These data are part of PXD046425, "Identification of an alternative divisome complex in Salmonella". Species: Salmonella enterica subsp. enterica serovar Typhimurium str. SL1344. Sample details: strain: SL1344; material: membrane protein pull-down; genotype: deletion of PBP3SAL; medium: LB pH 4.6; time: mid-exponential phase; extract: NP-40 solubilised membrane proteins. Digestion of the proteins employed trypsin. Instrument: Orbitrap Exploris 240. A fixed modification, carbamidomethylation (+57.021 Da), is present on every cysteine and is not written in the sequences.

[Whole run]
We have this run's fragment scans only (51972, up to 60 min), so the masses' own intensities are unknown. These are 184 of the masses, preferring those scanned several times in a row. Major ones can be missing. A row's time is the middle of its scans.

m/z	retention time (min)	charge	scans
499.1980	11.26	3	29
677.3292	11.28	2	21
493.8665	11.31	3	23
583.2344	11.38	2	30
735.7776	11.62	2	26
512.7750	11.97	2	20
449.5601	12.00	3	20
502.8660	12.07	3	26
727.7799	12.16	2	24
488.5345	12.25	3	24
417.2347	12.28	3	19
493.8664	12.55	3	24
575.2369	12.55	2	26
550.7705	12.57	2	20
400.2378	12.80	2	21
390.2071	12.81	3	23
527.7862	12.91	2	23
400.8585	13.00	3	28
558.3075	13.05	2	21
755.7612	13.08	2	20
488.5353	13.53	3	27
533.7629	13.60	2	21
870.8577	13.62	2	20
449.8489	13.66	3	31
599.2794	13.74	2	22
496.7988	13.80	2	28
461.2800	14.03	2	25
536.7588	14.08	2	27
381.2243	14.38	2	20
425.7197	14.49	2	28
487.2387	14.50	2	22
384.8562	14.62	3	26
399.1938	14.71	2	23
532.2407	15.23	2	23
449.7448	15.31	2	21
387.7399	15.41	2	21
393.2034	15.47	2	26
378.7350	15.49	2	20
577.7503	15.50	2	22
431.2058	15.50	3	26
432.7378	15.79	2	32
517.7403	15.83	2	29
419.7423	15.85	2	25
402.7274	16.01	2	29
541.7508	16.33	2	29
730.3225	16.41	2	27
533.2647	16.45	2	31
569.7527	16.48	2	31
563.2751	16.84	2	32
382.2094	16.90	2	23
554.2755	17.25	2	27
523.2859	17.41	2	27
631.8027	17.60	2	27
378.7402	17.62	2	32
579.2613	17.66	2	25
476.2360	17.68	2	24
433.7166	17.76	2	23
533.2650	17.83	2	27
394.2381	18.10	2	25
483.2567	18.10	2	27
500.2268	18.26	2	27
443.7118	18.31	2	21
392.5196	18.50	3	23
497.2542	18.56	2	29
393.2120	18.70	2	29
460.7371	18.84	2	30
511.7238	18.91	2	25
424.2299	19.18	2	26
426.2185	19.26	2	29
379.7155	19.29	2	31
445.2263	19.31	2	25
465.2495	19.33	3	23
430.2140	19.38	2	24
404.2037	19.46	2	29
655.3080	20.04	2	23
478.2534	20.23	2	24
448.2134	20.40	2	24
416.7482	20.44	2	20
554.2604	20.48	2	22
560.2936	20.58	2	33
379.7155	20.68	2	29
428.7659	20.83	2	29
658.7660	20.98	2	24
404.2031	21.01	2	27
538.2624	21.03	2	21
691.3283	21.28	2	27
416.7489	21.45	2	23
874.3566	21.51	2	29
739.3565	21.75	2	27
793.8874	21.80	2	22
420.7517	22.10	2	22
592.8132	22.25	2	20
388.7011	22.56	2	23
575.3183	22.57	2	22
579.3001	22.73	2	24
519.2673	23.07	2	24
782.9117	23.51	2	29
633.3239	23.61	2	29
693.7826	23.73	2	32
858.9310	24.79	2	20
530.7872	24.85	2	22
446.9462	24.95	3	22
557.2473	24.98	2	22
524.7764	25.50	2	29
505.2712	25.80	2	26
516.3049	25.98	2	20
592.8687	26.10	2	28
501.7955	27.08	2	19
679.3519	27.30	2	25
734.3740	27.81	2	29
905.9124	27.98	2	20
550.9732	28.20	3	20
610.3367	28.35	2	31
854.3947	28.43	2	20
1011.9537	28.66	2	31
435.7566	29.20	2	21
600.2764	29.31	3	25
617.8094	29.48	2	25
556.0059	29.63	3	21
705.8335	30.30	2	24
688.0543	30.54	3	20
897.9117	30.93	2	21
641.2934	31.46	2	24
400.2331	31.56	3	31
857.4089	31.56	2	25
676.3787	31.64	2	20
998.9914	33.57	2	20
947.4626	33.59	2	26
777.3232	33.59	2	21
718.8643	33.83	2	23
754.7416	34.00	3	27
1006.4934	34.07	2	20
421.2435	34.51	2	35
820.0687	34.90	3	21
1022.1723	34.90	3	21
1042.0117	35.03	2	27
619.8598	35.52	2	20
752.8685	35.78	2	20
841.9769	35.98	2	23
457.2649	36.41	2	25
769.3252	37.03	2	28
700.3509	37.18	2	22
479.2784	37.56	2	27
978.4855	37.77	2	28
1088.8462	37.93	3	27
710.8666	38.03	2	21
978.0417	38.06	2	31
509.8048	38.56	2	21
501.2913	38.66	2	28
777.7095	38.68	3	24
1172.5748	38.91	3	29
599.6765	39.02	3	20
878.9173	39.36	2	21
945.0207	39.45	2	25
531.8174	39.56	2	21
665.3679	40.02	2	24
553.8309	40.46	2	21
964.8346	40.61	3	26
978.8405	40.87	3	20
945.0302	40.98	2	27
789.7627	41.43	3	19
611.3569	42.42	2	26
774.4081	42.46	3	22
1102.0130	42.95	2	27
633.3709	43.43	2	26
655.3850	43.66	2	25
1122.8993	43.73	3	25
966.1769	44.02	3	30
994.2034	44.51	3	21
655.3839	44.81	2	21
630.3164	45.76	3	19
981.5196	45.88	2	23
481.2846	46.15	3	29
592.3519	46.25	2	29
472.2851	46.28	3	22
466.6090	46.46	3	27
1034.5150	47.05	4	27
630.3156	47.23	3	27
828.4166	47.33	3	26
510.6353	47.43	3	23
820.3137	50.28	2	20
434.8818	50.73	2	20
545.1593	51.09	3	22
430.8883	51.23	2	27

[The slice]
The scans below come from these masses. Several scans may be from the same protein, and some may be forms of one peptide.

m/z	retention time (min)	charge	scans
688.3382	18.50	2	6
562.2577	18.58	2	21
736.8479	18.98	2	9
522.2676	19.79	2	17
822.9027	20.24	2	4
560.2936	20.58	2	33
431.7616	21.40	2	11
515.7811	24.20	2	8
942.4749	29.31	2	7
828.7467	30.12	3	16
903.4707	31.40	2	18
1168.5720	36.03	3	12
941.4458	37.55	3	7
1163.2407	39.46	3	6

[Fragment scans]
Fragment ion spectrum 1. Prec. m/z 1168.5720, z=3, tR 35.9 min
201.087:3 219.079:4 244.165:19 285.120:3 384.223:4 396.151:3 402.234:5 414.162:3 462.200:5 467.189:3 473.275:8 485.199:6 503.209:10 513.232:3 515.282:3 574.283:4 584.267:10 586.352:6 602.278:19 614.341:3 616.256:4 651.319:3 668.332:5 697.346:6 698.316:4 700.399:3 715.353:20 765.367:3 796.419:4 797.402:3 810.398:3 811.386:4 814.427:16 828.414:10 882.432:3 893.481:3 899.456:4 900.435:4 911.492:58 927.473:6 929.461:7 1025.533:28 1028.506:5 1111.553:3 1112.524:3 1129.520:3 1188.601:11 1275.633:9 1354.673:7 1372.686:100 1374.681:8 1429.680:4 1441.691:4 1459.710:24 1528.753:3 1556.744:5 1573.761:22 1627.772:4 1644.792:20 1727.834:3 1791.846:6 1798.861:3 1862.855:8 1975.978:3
Labelled peaks: 1372.686 is y13; 911.492 is y9; 1025.533 is y10; 1459.710 is y14; 1573.761 is y15; 1644.792 is y16; 715.353 is b8; 602.278 is b7; 244.165 is y2; 814.427 is b9; 1188.601 is y11; 503.209 is b6; 584.267 is b7-H2O; 1275.633 is y12; 1862.855 is y18; 473.275 is y5; 929.461 is b10; 1354.673 is y13-H2O; 485.199 is b6-H2O; 1791.846 is y17; 697.346 is b8-H2O; 586.352 is y6; 1556.744 is y15-NH3; 402.234 is y4; 462.200 is internal-PSYN; 219.079 is internal-AM(+15.99); 1429.680 is b15; 1627.772 is y16-NH3; 1441.691 is y14-H2O; 796.419 is b9-H2O; 574.283 is a7; 384.223 is y4-H2O; 893.481 is y9-H2O; 201.087 is b2; 700.399 is y7; 414.162 is b5-H2O; 1798.861 is y18-CH4SO; 1975.978 is y19; 1727.834 is y17-CH4SO; 1528.753 is b16
Candidate: AESGSAVLVDVNTGEVLAM(+15.99)ANSPSYNPNNLAGTPK - very strong, 99%
Protein: Peptidoglycan D,D-transpeptidase FtsI (ftsI, Q7CR83)

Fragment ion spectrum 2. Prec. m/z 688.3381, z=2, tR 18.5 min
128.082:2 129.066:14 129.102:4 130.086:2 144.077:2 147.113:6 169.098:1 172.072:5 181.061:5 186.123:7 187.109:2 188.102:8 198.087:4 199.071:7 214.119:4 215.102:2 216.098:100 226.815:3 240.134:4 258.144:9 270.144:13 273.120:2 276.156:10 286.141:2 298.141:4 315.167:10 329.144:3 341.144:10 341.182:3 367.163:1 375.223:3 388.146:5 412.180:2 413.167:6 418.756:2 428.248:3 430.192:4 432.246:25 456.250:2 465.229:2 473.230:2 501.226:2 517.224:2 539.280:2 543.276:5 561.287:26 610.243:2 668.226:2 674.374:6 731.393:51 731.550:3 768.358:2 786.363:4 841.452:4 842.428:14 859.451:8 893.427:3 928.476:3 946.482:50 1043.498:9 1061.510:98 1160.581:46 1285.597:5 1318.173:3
Labelled peaks: 216.098 is b2; 1061.510 is y10; 731.393 is y7; 946.482 is y9; 1160.581 is y11; 561.287 is y5; 432.246 is y4; 842.428 is y8-NH3; 276.156 is y2; 315.167 is b3; 1043.498 is y10-H2O; 258.144 is y2-H2O; 859.451 is y8; 188.102 is a2; 186.123 is internal-NV-CO; 199.071 is b2-NH3; 147.113 is y1; 413.167 is b4-NH3; 674.374 is y6; 543.276 is y5-H2O; 388.146 is internal-DSQG; 198.087 is b2-H2O; 129.102 is y1-H2O; 298.141 is b3-NH3; 214.119 is internal-NV; 430.192 is b4; 928.476 is y9-H2O; 375.223 is y3; 329.144 is internal-NVD; 215.102 is internal-VD; 517.224 is b5; 273.120 is internal-SQG; 412.180 is b4-H2O; 286.141 is internal-EGV; 130.086 is y1-NH3; 187.109 is internal-VD-CO; 465.229 is y9-NH3 2+
Candidate: TNVDSQGIEGVEK - very strong, 99%
Protein: Peptidoglycan D,D-transpeptidase FtsI (ftsI, Q7CR83)

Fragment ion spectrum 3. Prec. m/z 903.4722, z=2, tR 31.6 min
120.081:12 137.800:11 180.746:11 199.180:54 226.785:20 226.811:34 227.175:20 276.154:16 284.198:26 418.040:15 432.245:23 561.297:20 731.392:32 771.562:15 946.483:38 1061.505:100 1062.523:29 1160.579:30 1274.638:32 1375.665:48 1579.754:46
Against scan 2, the neutral mass is about 430.27 Da heavier. The peaks in common include that scan's y2, y4, y7, y9, y10 and y11.
Labelled peaks: 1061.505 is y10; 199.180 is a2; 1375.665 is y13; 1579.754 is y15; 946.483 is y9; 1274.638 is y12; 731.392 is y7; 1160.579 is y11; 284.198 is b3; 432.245 is y4; 227.175 is b2; 276.154 is y2; 120.081 is imm F
Candidate: LIGFTNVDSQGIEGVEK - very strong, 99%
Protein: Peptidoglycan D,D-transpeptidase FtsI (ftsI, Q7CR83)

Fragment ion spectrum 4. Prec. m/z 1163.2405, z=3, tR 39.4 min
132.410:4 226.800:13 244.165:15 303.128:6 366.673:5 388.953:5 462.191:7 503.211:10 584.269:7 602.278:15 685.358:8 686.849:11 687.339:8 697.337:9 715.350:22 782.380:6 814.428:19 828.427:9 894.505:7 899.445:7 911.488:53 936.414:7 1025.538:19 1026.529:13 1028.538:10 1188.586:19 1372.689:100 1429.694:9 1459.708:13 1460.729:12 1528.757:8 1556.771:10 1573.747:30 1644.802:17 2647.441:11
Relative to scan 1, the neutral mass is about 15.99 Da lighter. Shared peaks include that scan's y2, y9, y10, y11, y13, y14, y15 and y16.
Labelled peaks: 1372.689 is y13; 911.488 is y9; 1573.747 is y15; 715.350 is b8; 1025.538 is y10; 814.428 is b9; 1188.586 is y11; 1644.802 is y16; 602.278 is b7; 244.165 is y2; 1459.708 is y14; 686.849 is y13 2+; 503.211 is b6; 1028.538 is b11; 1429.694 is b15; 1528.757 is b16; 584.269 is b7-H2O; 303.128 is internal-SGSA
Candidate: AESGSAVLVDVNTGEVLAMANSPSYNPNNLAGTPK - strong, 90%
Protein: Peptidoglycan D,D-transpeptidase FtsI (ftsI, Q7CR83)

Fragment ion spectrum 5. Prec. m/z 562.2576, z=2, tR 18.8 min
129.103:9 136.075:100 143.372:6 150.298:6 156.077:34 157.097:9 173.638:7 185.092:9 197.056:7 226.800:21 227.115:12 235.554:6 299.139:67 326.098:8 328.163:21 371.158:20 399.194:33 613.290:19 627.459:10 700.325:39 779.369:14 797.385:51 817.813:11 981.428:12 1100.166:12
Labelled peaks: 136.075 is imm Y; 299.139 is a2; 797.385 is y8; 700.325 is y7; 156.077 is y1; 399.194 is y8 2+; 328.163 is y3; 371.158 is internal-PSGE; 613.290 is y6; 779.369 is y8-H2O; 227.115 is y2; 185.092 is internal-PS; 157.097 is internal-PS-CO
Candidate: YYPSGEVTAH - very strong, 99%
Protein: Peptidoglycan D,D-transpeptidase FtsI (ftsI, Q7CR83)

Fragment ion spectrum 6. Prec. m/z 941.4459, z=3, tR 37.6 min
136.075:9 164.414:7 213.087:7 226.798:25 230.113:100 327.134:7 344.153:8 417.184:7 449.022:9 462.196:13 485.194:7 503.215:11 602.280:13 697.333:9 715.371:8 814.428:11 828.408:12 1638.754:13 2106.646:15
Relative to scan 1, the neutral mass is about 681.38 Da lighter. Recurring here: scan 1's b6, b7 and b9. Shifted by that mass: scan 1's y9 to 230.113 (y2 here), y10 to 344.153 (y3 here).
Labelled peaks: 230.113 is y2; 462.196 is internal-PSYN; 602.280 is b7; 814.428 is b9; 503.215 is b6; 136.075 is imm Y; 344.153 is y3; 715.371 is b8; 485.194 is b6-H2O; 327.134 is b4-H2O; 213.087 is y2-NH3
Candidate: AESGSAVLVDVNTGEVLAM(+15.99)ANSPSYNPN - weak, 55% or AESGSAVLVDVNTGEVLAMANSP(+15.99)SYNPN - very weak, 5% or another sequence or form - weak, 40%
Too few site-determining ions to place the modification firmly.
Protein: Peptidoglycan D,D-transpeptidase FtsI (ftsI, Q7CR83), if the peptide is right

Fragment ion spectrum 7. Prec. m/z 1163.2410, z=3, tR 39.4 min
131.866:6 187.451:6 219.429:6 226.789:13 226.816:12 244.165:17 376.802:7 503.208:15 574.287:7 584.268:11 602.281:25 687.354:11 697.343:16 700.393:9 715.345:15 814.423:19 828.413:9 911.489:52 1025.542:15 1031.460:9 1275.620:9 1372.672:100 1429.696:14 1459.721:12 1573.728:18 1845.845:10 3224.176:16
Same precursor as scan 4 and at about the same time. The peaks in common include scan 4's b7, b9, b15, y2, y9, y10, y13 and y14.
Labelled peaks: 1372.672 is y13; 911.489 is y9; 602.281 is b7; 814.423 is b9; 244.165 is y2; 697.343 is b8-H2O; 503.208 is b6; 1025.542 is y10; 1429.696 is b15; 1459.721 is y14; 584.268 is b7-H2O; 1275.620 is y12; 700.393 is y7
Candidate: AESGSAVLVDVNTGEVLAMANSPSYNPNNLAGTPK - strong, 90%
Protein: Peptidoglycan D,D-transpeptidase FtsI (ftsI, Q7CR83)

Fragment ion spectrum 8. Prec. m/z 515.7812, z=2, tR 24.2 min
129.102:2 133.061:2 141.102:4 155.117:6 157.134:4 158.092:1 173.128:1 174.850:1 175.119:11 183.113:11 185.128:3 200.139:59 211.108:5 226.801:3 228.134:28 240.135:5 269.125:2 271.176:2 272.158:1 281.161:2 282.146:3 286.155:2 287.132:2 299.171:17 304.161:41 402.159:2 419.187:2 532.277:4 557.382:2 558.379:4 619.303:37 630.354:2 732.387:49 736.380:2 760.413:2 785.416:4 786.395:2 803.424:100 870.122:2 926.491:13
Labelled peaks: 803.424 is y7; 200.139 is a2; 732.387 is y6; 304.161 is y2; 619.303 is y5; 228.134 is b2; 299.171 is b3; 175.119 is y1; 211.108 is b2-NH3; 532.277 is y4; 157.134 is internal-LA-CO; 785.416 is y7-H2O; 282.146 is b3-NH3; 185.128 is internal-LA; 402.159 is y3-NH3; 786.395 is y7-NH3; 281.161 is b3-H2O; 419.187 is y3; 271.176 is a3; 287.132 is y2-NH3; 158.092 is y1-NH3; 272.158 is internal-ALS
Candidate: NLALSIDER - very strong, 99%
Protein: Peptidoglycan D,D-transpeptidase FtsI (ftsI, Q7CR83)

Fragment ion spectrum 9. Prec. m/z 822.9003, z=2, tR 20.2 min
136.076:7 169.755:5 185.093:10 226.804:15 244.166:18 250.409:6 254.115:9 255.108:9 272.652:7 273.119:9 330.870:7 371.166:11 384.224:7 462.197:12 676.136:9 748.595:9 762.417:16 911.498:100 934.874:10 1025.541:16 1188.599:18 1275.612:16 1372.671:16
Against scan 4, this peptide measures about 1842.91 Da lighter. The peaks in common include scan 4's y2, y9, y10, y11 and y13.
Labelled peaks: 911.498 is y9; 1188.599 is y11; 244.166 is y2; 1372.671 is y13; 1275.612 is y12; 1025.541 is y10; 462.197 is internal-PSYN; 185.093 is internal-SP; 255.108 is b3-H2O; 273.119 is b3; 384.224 is y4-H2O; 136.076 is imm Y
Candidate: ANSPSYNPNNLAGTPK - strong, 90%
Protein: Peptidoglycan D,D-transpeptidase FtsI (ftsI, Q7CR83)

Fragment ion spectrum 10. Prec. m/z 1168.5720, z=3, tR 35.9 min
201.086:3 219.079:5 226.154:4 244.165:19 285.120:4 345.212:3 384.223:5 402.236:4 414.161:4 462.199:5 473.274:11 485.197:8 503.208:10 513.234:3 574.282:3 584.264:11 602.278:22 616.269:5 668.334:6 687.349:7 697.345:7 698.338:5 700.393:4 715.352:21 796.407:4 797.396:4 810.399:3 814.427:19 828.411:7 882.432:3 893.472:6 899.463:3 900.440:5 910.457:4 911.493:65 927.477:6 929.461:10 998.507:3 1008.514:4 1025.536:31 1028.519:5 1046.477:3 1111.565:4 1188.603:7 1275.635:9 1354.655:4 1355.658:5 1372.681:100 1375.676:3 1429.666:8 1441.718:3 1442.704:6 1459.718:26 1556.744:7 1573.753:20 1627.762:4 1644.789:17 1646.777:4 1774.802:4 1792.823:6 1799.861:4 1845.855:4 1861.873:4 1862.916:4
The same precursor as scan 1 and at about the same time. Recurring here: that scan's y9, y10, y11, y12, y13, y14, y15 and y16.
Labelled peaks: 1372.681 is y13; 911.493 is y9; 1025.536 is y10; 1459.718 is y14; 602.278 is b7; 715.352 is b8; 1573.753 is y15; 244.165 is y2; 814.427 is b9; 1644.789 is y16; 584.264 is b7-H2O; 473.274 is y5; 929.461 is b10; 503.208 is b6; 1275.635 is y12; 1429.666 is b15; 485.197 is b6-H2O; 697.345 is b8-H2O; 1188.603 is y11; 1556.744 is y15-NH3; 893.472 is y9-H2O; 1442.704 is y14-NH3; 1355.658 is y13-NH3; 384.223 is y4-H2O; 1028.519 is b11; 219.079 is internal-AM(+15.99); 462.199 is internal-PSYN; 414.161 is b5-H2O; 1008.514 is y10-NH3; 1627.762 is y16-NH3; 1354.655 is y13-H2O; 796.407 is b9-H2O; 402.236 is y4; 700.393 is y7; 1845.855 is y18-NH3; 226.154 is y2-H2O; 1774.802 is y17-NH3; 574.282 is a7; 201.086 is b2; 1441.718 is y14-H2O; 345.212 is y3
Candidate: AESGSAVLVDVNTGEVLAM(+15.99)ANSPSYNPNNLAGTPK - very strong, 99%
Protein: Peptidoglycan D,D-transpeptidase FtsI (ftsI, Q7CR83)

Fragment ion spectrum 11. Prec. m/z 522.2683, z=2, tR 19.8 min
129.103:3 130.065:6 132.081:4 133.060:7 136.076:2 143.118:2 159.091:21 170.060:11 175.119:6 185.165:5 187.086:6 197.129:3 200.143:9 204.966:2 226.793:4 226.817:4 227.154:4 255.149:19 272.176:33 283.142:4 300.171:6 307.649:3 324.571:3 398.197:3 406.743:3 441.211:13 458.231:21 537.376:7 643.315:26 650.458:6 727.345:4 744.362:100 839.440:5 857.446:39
Labelled peaks: 744.362 is y7; 857.446 is y8; 272.176 is a2; 643.315 is y6; 159.091 is imm W; 441.211 is y4-NH3; 175.119 is y1; 300.171 is b2; 839.440 is y8-H2O; 727.345 is y7-NH3; 283.142 is internal-GQP
Candidate: WLTGQPGER - very strong, 99%
Protein: Peptidoglycan D,D-transpeptidase FtsI (ftsI, Q7CR83)

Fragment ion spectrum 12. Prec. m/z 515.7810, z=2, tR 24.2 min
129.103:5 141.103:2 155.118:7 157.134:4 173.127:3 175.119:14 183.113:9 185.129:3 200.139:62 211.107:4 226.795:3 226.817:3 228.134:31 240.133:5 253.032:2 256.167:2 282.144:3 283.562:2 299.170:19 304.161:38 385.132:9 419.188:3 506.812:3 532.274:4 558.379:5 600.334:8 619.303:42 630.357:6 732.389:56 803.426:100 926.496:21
The same precursor as scan 8 and at about the same time. Recurring here: that scan's b3, y1, y2, y3, y4, y5, y6 and y7.
Labelled peaks: 803.426 is y7; 200.139 is a2; 732.389 is y6; 619.303 is y5; 304.161 is y2; 228.134 is b2; 299.170 is b3; 175.119 is y1; 211.107 is b2-NH3; 157.134 is internal-LA-CO; 532.274 is y4; 282.144 is b3-NH3; 419.188 is y3; 185.129 is internal-LA
Candidate: NLALSIDER - very strong, 99%
Protein: Peptidoglycan D,D-transpeptidase FtsI (ftsI, Q7CR83)

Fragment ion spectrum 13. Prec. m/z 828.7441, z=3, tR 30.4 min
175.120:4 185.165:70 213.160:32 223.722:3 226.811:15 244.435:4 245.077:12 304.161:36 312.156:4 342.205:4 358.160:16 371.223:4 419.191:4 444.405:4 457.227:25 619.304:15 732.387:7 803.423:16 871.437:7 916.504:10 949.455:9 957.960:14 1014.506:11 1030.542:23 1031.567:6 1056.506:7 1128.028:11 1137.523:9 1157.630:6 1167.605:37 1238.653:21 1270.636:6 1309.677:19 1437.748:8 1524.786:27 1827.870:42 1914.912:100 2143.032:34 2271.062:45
Compared with scan 8, this peptide measures about 1453.66 Da heavier. The peaks in common include that scan's y1, y2, y3, y5, y6 and y7.
Labelled peaks: 1914.912 is y18; 185.165 is a2; 1827.870 is y17; 1167.605 is y10; 304.161 is y2; 2143.032 is y20; 213.160 is b2; 1524.786 is y14; 457.227 is b4; 1030.542 is y9; 1238.653 is y11; 1309.677 is y12; 358.160 is internal-IED; 803.423 is y7; 619.304 is y5; 957.960 is y18 2+; 245.077 is internal-ED; 1128.028 is y21-NH3 2+; 1014.506 is y19 2+; 916.504 is y8; 949.455 is y18-NH3 2+; 1437.748 is y13; 732.387 is y6; 419.191 is y3; 175.120 is y1; 342.205 is b3
Candidate: VIEDISSTDSQAAHNLALSIDER - very strong, 99%
Protein: Peptidoglycan D,D-transpeptidase FtsI (ftsI, Q7CR83)

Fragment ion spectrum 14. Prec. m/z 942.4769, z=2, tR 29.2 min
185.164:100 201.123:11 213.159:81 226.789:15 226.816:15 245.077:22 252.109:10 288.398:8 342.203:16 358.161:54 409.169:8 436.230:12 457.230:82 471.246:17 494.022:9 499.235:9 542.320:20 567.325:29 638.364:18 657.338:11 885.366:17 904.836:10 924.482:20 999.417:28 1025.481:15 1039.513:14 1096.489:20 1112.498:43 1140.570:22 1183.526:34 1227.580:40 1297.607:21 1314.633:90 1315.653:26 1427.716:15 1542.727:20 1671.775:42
Against scan 13, this peptide measures about 600.27 Da lighter. The peaks in common include that scan's b2, b3 and b4. Shifted by that mass: scan 13's y10 to 567.325 (y5 here), y17 to 1227.580 (y12 here), y18 to 1314.633 (y13 here).
Labelled peaks: 185.164 is a2; 1314.633 is y13; 457.230 is b4; 213.159 is b2; 358.161 is internal-IED; 1671.775 is y16; 1227.580 is y12; 567.325 is y5; 245.077 is internal-ED; 1140.570 is y11; 1297.607 is y13-NH3; 1542.727 is y15; 924.482 is y9; 638.364 is y6; 471.246 is internal-IEDI; 342.203 is b3; 1427.716 is y14; 1039.513 is y10; 436.230 is internal-AHNL; 657.338 is b6; 201.123 is internal-IS; 252.109 is internal-HN
Candidate: VIEDISSTDSQAAHNLAL - very strong, 99%
Protein: Peptidoglycan D,D-transpeptidase FtsI (ftsI, Q7CR83)

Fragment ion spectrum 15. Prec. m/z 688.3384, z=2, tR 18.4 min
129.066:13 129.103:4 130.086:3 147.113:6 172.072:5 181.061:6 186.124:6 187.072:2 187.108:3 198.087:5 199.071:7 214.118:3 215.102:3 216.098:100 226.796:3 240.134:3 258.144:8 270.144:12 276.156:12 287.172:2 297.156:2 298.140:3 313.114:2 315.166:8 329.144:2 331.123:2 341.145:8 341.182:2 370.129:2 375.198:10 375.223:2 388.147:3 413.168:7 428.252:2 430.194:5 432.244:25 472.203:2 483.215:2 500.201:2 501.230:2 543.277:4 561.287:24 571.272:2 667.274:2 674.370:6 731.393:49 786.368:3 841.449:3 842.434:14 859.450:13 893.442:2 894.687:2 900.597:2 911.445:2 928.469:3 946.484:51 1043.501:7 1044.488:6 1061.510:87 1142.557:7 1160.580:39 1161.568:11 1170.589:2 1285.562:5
The same precursor as scan 2 and at about the same time. Shared peaks include scan 2's y4, y5, y6, y7, y8, y9, y10 and y11.
Labelled peaks: 216.098 is b2; 1061.510 is y10; 946.484 is y9; 731.393 is y7; 1160.580 is y11; 432.244 is y4; 561.287 is y5; 859.450 is y8; 276.156 is y2; 258.144 is y2-H2O; 315.166 is b3; 199.071 is b2-NH3; 1043.501 is y10-H2O; 413.168 is b4-NH3; 674.370 is y6; 1044.488 is y10-NH3; 186.124 is internal-NV-CO; 147.113 is y1; 198.087 is b2-H2O; 430.194 is b4; 543.277 is y5-H2O; 129.103 is y1-H2O; 130.086 is y1-NH3; 214.118 is internal-NV; 215.102 is internal-VD; 298.140 is b3-NH3; 388.147 is internal-DSQG; 928.469 is y9-H2O; 187.108 is internal-VD-CO; 500.201 is b5-NH3; 187.072 is internal-EG; 297.156 is b3-H2O; 375.223 is y3; 329.144 is internal-NVD; 331.123 is internal-DSQ; 313.114 is internal-DSQ-H2O; 287.172 is a3
Candidate: TNVDSQGIEGVEK - very strong, 99%
Protein: Peptidoglycan D,D-transpeptidase FtsI (ftsI, Q7CR83)

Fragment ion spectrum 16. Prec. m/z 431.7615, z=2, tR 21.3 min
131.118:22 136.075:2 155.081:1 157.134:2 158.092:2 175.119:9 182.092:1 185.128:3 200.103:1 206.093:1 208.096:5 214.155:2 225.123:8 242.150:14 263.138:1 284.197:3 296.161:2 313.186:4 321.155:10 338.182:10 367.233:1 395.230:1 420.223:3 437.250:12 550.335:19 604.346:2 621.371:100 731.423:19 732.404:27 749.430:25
Labelled peaks: 621.371 is y5; 732.404 is y6-NH3; 749.430 is y6; 550.335 is y4; 242.150 is b2; 437.250 is y3; 321.155 is y2-NH3; 338.182 is y2; 175.119 is y1; 225.123 is b2-NH3; 313.186 is b3; 284.197 is internal-ALV; 185.128 is internal-AL; 420.223 is y3-NH3; 296.161 is b3-NH3; 136.075 is imm Y; 604.346 is y5-NH3; 158.092 is y1-NH3; 157.134 is internal-AL-CO; 214.155 is a2; 200.103 is internal-QA; 263.138 is internal-VY
Candidate: LQALVYR - very strong, 99%
Protein: Peptidoglycan D,D-transpeptidase FtsI (ftsI, Q7CR83)

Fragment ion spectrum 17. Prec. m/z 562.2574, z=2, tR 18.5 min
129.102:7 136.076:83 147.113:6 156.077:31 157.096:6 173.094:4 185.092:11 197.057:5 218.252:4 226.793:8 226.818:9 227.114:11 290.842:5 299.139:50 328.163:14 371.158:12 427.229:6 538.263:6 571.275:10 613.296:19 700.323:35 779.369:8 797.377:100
Same precursor as scan 5 and at about the same time. Shared peaks include scan 5's y1, y2, y3, y6, y7 and y8.
Labelled peaks: 797.377 is y8; 136.076 is imm Y; 299.139 is a2; 700.323 is y7; 156.077 is y1; 613.296 is y6; 328.163 is y3; 371.158 is internal-PSGE; 227.114 is y2; 185.092 is internal-PS; 571.275 is internal-PSGEVT; 779.369 is y8-H2O; 538.263 is y5-H2O; 427.229 is y4; 157.096 is internal-PS-CO; 173.094 is internal-TA
Candidate: YYPSGEVTAH - very strong, 99%
Protein: Peptidoglycan D,D-transpeptidase FtsI (ftsI, Q7CR83)

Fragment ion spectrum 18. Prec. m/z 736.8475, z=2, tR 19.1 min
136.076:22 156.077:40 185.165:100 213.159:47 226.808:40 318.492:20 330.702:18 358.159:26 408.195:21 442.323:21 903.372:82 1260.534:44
Compared with scan 14, the neutral mass is about 411.26 Da lighter. The peaks in common include scan 14's b2. Shifted by that mass: scan 14's y13 to 903.372 (y9 here), y16 to 1260.534 (y12 here).
Labelled peaks: 185.165 is a2; 903.372 is y9; 213.159 is b2; 1260.534 is y12; 156.077 is y1; 358.159 is internal-IED
Candidate: VIEDISSTDSQAAH - weak, 60% or another sequence or form - weak, 40%
Protein: Peptidoglycan D,D-transpeptidase FtsI (ftsI, Q7CR83), if the peptide is right

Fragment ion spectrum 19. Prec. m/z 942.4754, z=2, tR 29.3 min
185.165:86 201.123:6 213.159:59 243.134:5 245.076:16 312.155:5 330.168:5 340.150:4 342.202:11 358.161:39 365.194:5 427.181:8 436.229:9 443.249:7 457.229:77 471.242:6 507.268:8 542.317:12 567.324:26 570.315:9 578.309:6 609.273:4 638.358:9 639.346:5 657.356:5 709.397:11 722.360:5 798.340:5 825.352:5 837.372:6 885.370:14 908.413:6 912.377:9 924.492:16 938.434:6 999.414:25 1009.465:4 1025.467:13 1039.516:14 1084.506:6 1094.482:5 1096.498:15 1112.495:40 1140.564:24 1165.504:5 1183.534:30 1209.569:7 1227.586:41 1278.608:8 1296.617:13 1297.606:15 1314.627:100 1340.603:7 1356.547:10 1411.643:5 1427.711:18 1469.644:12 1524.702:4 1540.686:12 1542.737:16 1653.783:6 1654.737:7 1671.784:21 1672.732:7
Same precursor as scan 14 and at about the same time. Shared peaks include scan 14's y9, y10, y11, y12, y13, y14, y15 and y16.
Labelled peaks: 1314.627 is y13; 185.165 is a2; 457.229 is b4; 213.159 is b2; 1227.586 is y12; 358.161 is internal-IED; 567.324 is y5; 1140.564 is y11; 1671.784 is y16; 1427.711 is y14; 1542.737 is y15; 245.076 is internal-ED; 924.492 is y9; 1297.606 is y13-NH3; 1039.516 is y10; 1296.617 is y13-H2O; 542.317 is a5; 342.202 is b3; 709.397 is y7; 570.315 is b5; 436.229 is internal-AHNL; 638.358 is y6; 1653.783 is y16-H2O; 471.242 is internal-IEDI; 201.123 is internal-IS; 365.194 is internal-HNL; 243.134 is internal-IE; 340.150 is internal-IED-H2O
Candidate: VIEDISSTDSQAAHNLAL - very strong, 99%
Protein: Peptidoglycan D,D-transpeptidase FtsI (ftsI, Q7CR83)

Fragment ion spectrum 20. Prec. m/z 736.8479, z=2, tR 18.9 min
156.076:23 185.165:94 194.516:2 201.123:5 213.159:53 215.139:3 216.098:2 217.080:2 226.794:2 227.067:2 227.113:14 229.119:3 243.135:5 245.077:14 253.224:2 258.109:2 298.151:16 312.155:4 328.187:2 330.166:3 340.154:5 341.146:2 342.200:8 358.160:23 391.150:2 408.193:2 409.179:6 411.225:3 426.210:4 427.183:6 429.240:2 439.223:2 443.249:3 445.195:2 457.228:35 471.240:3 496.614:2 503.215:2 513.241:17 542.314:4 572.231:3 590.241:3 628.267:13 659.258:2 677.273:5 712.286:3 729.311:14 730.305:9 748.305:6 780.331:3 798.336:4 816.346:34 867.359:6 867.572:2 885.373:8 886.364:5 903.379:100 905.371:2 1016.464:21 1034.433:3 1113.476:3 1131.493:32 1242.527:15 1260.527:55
Against scan 19, this peptide measures about 411.26 Da lighter. Recurring here: that scan's b2, b3 and b4. Shifted by that mass: scan 19's y7 to 298.151 (y3 here), y9 to 513.241 (y5 here), y10 to 628.267 (y6 here), y11 to 729.311 (y7 here), y12 to 816.346 (y8 here).
Labelled peaks: 903.379 is y9; 185.165 is a2; 1260.527 is y12; 213.159 is b2; 457.228 is b4; 816.346 is y8; 1131.493 is y11; 156.076 is y1; 358.160 is internal-IED; 1016.464 is y10; 513.241 is y5; 298.151 is y3; 1242.527 is y12-H2O; 227.113 is y2; 245.077 is internal-ED; 729.311 is y7; 628.267 is y6; 885.373 is y9-H2O; 342.200 is b3; 409.179 is y4-NH3; 243.135 is internal-IE; 201.123 is internal-IS; 426.210 is y4; 798.336 is y8-H2O; 712.286 is y7-NH3; 471.240 is internal-IEDI; 229.119 is internal-DI; 215.139 is internal-IE-CO; 1113.476 is y11-H2O; 217.080 is internal-TD; 227.067 is internal-ED-H2O; 445.195 is internal-EDIS; 216.098 is internal-SQ
Candidate: VIEDISSTDSQAAH - very strong, 99%
Protein: Peptidoglycan D,D-transpeptidase FtsI (ftsI, Q7CR83)

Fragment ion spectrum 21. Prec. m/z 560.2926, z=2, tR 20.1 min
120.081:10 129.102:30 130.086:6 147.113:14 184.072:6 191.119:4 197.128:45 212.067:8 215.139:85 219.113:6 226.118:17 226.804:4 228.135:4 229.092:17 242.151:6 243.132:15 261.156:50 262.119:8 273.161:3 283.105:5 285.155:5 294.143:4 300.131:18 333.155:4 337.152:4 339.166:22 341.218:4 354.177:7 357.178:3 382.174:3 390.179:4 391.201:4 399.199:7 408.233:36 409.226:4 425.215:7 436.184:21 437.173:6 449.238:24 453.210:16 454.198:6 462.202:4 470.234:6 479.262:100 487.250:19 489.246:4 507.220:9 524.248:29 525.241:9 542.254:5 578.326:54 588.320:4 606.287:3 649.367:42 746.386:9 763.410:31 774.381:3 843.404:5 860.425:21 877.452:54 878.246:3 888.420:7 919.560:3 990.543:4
Labelled peaks: 479.262 is y4; 215.139 is a2; 578.326 is y5; 877.452 is y8; 261.156 is y2; 649.367 is y6; 763.410 is y7; 129.102 is y1-H2O; 524.248 is b5-H2O; 339.166 is b3-H2O; 860.425 is y8-NH3; 300.131 is internal-NNA; 229.092 is internal-NN; 453.210 is b4-H2O; 243.132 is b2; 147.113 is y1; 120.081 is imm F; 746.386 is y7-NH3; 262.119 is internal-FN; 399.199 is internal-NNAV; 454.198 is b4-NH3; 242.151 is internal-AVA; 130.086 is y1-NH3; 219.113 is internal-AF; 285.155 is internal-NAV; 542.254 is b5; 191.119 is internal-AF-CO; 333.155 is internal-AFN; 228.135 is internal-LN; 990.543 is y9; 391.201 is y3-NH3; 357.178 is b3
Candidate: ELNNAVAFNK - very strong, 99%
Protein: Peptidoglycan D,D-transpeptidase FtsI (ftsI, Q7CR83)

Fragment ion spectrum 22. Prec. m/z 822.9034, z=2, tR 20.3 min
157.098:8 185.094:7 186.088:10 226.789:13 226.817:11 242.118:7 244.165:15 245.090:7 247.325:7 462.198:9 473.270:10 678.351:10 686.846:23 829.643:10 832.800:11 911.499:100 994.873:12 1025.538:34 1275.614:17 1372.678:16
Same precursor as scan 9 and at about the same time. The peaks in common include that scan's y2, y9, y10, y12 and y13.
Labelled peaks: 911.499 is y9; 1025.538 is y10; 686.846 is y13 2+; 1275.614 is y12; 1372.678 is y13; 244.165 is y2; 186.088 is b2; 473.270 is y5; 462.198 is internal-PSYN
Candidate: ANSPSYNPNNLAGTPK - strong, 90%
Protein: Peptidoglycan D,D-transpeptidase FtsI (ftsI, Q7CR83)

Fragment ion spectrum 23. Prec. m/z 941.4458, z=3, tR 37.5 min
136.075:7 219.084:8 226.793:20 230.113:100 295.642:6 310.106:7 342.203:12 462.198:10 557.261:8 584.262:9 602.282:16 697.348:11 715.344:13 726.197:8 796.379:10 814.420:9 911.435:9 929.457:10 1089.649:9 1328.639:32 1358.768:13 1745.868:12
Compared with scan 1, the neutral mass is about 681.38 Da lighter. Recurring here: that scan's b7, b9 and b10. Moved by the same mass: scan 1's y9 to 230.113 (y2 here).
Labelled peaks: 230.113 is y2; 602.282 is b7; 342.203 is internal-EVL; 697.348 is b8-H2O; 462.198 is internal-PSYN; 929.457 is b10; 911.435 is b10-H2O; 584.262 is b7-H2O; 814.420 is b9; 136.075 is imm Y
Candidate: AESGSAVLVDVNTGEVLAM(+15.99)ANSPSYNPN - weak, 55% or AESGSAVLVDVNTGEVLAMANSP(+15.99)SYNPN - very weak, 5% or another sequence or form - weak, 40%
Too few site-determining ions to place the modification firmly.
Protein: Peptidoglycan D,D-transpeptidase FtsI (ftsI, Q7CR83), if the peptide is right

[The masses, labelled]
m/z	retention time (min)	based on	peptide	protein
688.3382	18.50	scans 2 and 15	TNVDSQGIEGVEK	ftsI
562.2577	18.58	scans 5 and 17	YYPSGEVTAH	ftsI
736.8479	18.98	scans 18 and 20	VIEDISSTDSQAAH	ftsI
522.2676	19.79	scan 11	WLTGQPGER	ftsI
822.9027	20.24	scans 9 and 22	ANSPSYNPNNLAGTPK	ftsI
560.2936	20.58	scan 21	ELNNAVAFNK	ftsI
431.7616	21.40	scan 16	LQALVYR	ftsI
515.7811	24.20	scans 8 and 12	NLALSIDER	ftsI
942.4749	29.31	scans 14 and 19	VIEDISSTDSQAAHNLAL	ftsI
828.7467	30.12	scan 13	VIEDISSTDSQAAHNLALSIDER	ftsI
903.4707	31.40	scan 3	LIGFTNVDSQGIEGVEK	ftsI
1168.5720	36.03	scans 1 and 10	AESGSAVLVDVNTGEVLAM(+15.99)ANSPSYNPNNLAGTPK	ftsI
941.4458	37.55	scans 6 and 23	AESGSAVLVDVNTGEVLAM(+15.99)ANSPSYNPN (uncertain)	ftsI, if the peptide is right
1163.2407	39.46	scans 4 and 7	AESGSAVLVDVNTGEVLAMANSPSYNPNNLAGTPK	ftsI

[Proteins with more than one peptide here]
- Scans 1, 2, 3, 4, 5, 7, 8, 9, 10, 11, 12, 13, 14, 15, 16, 17, 19, 20, 21 and 22: 12 peptides of Peptidoglycan D,D-transpeptidase FtsI (ftsI, Q7CR83). These scans cover residues 168-194, 199-207 and 217-291 of its 588 residues. Scans 6, 18 and 23 may belong here too.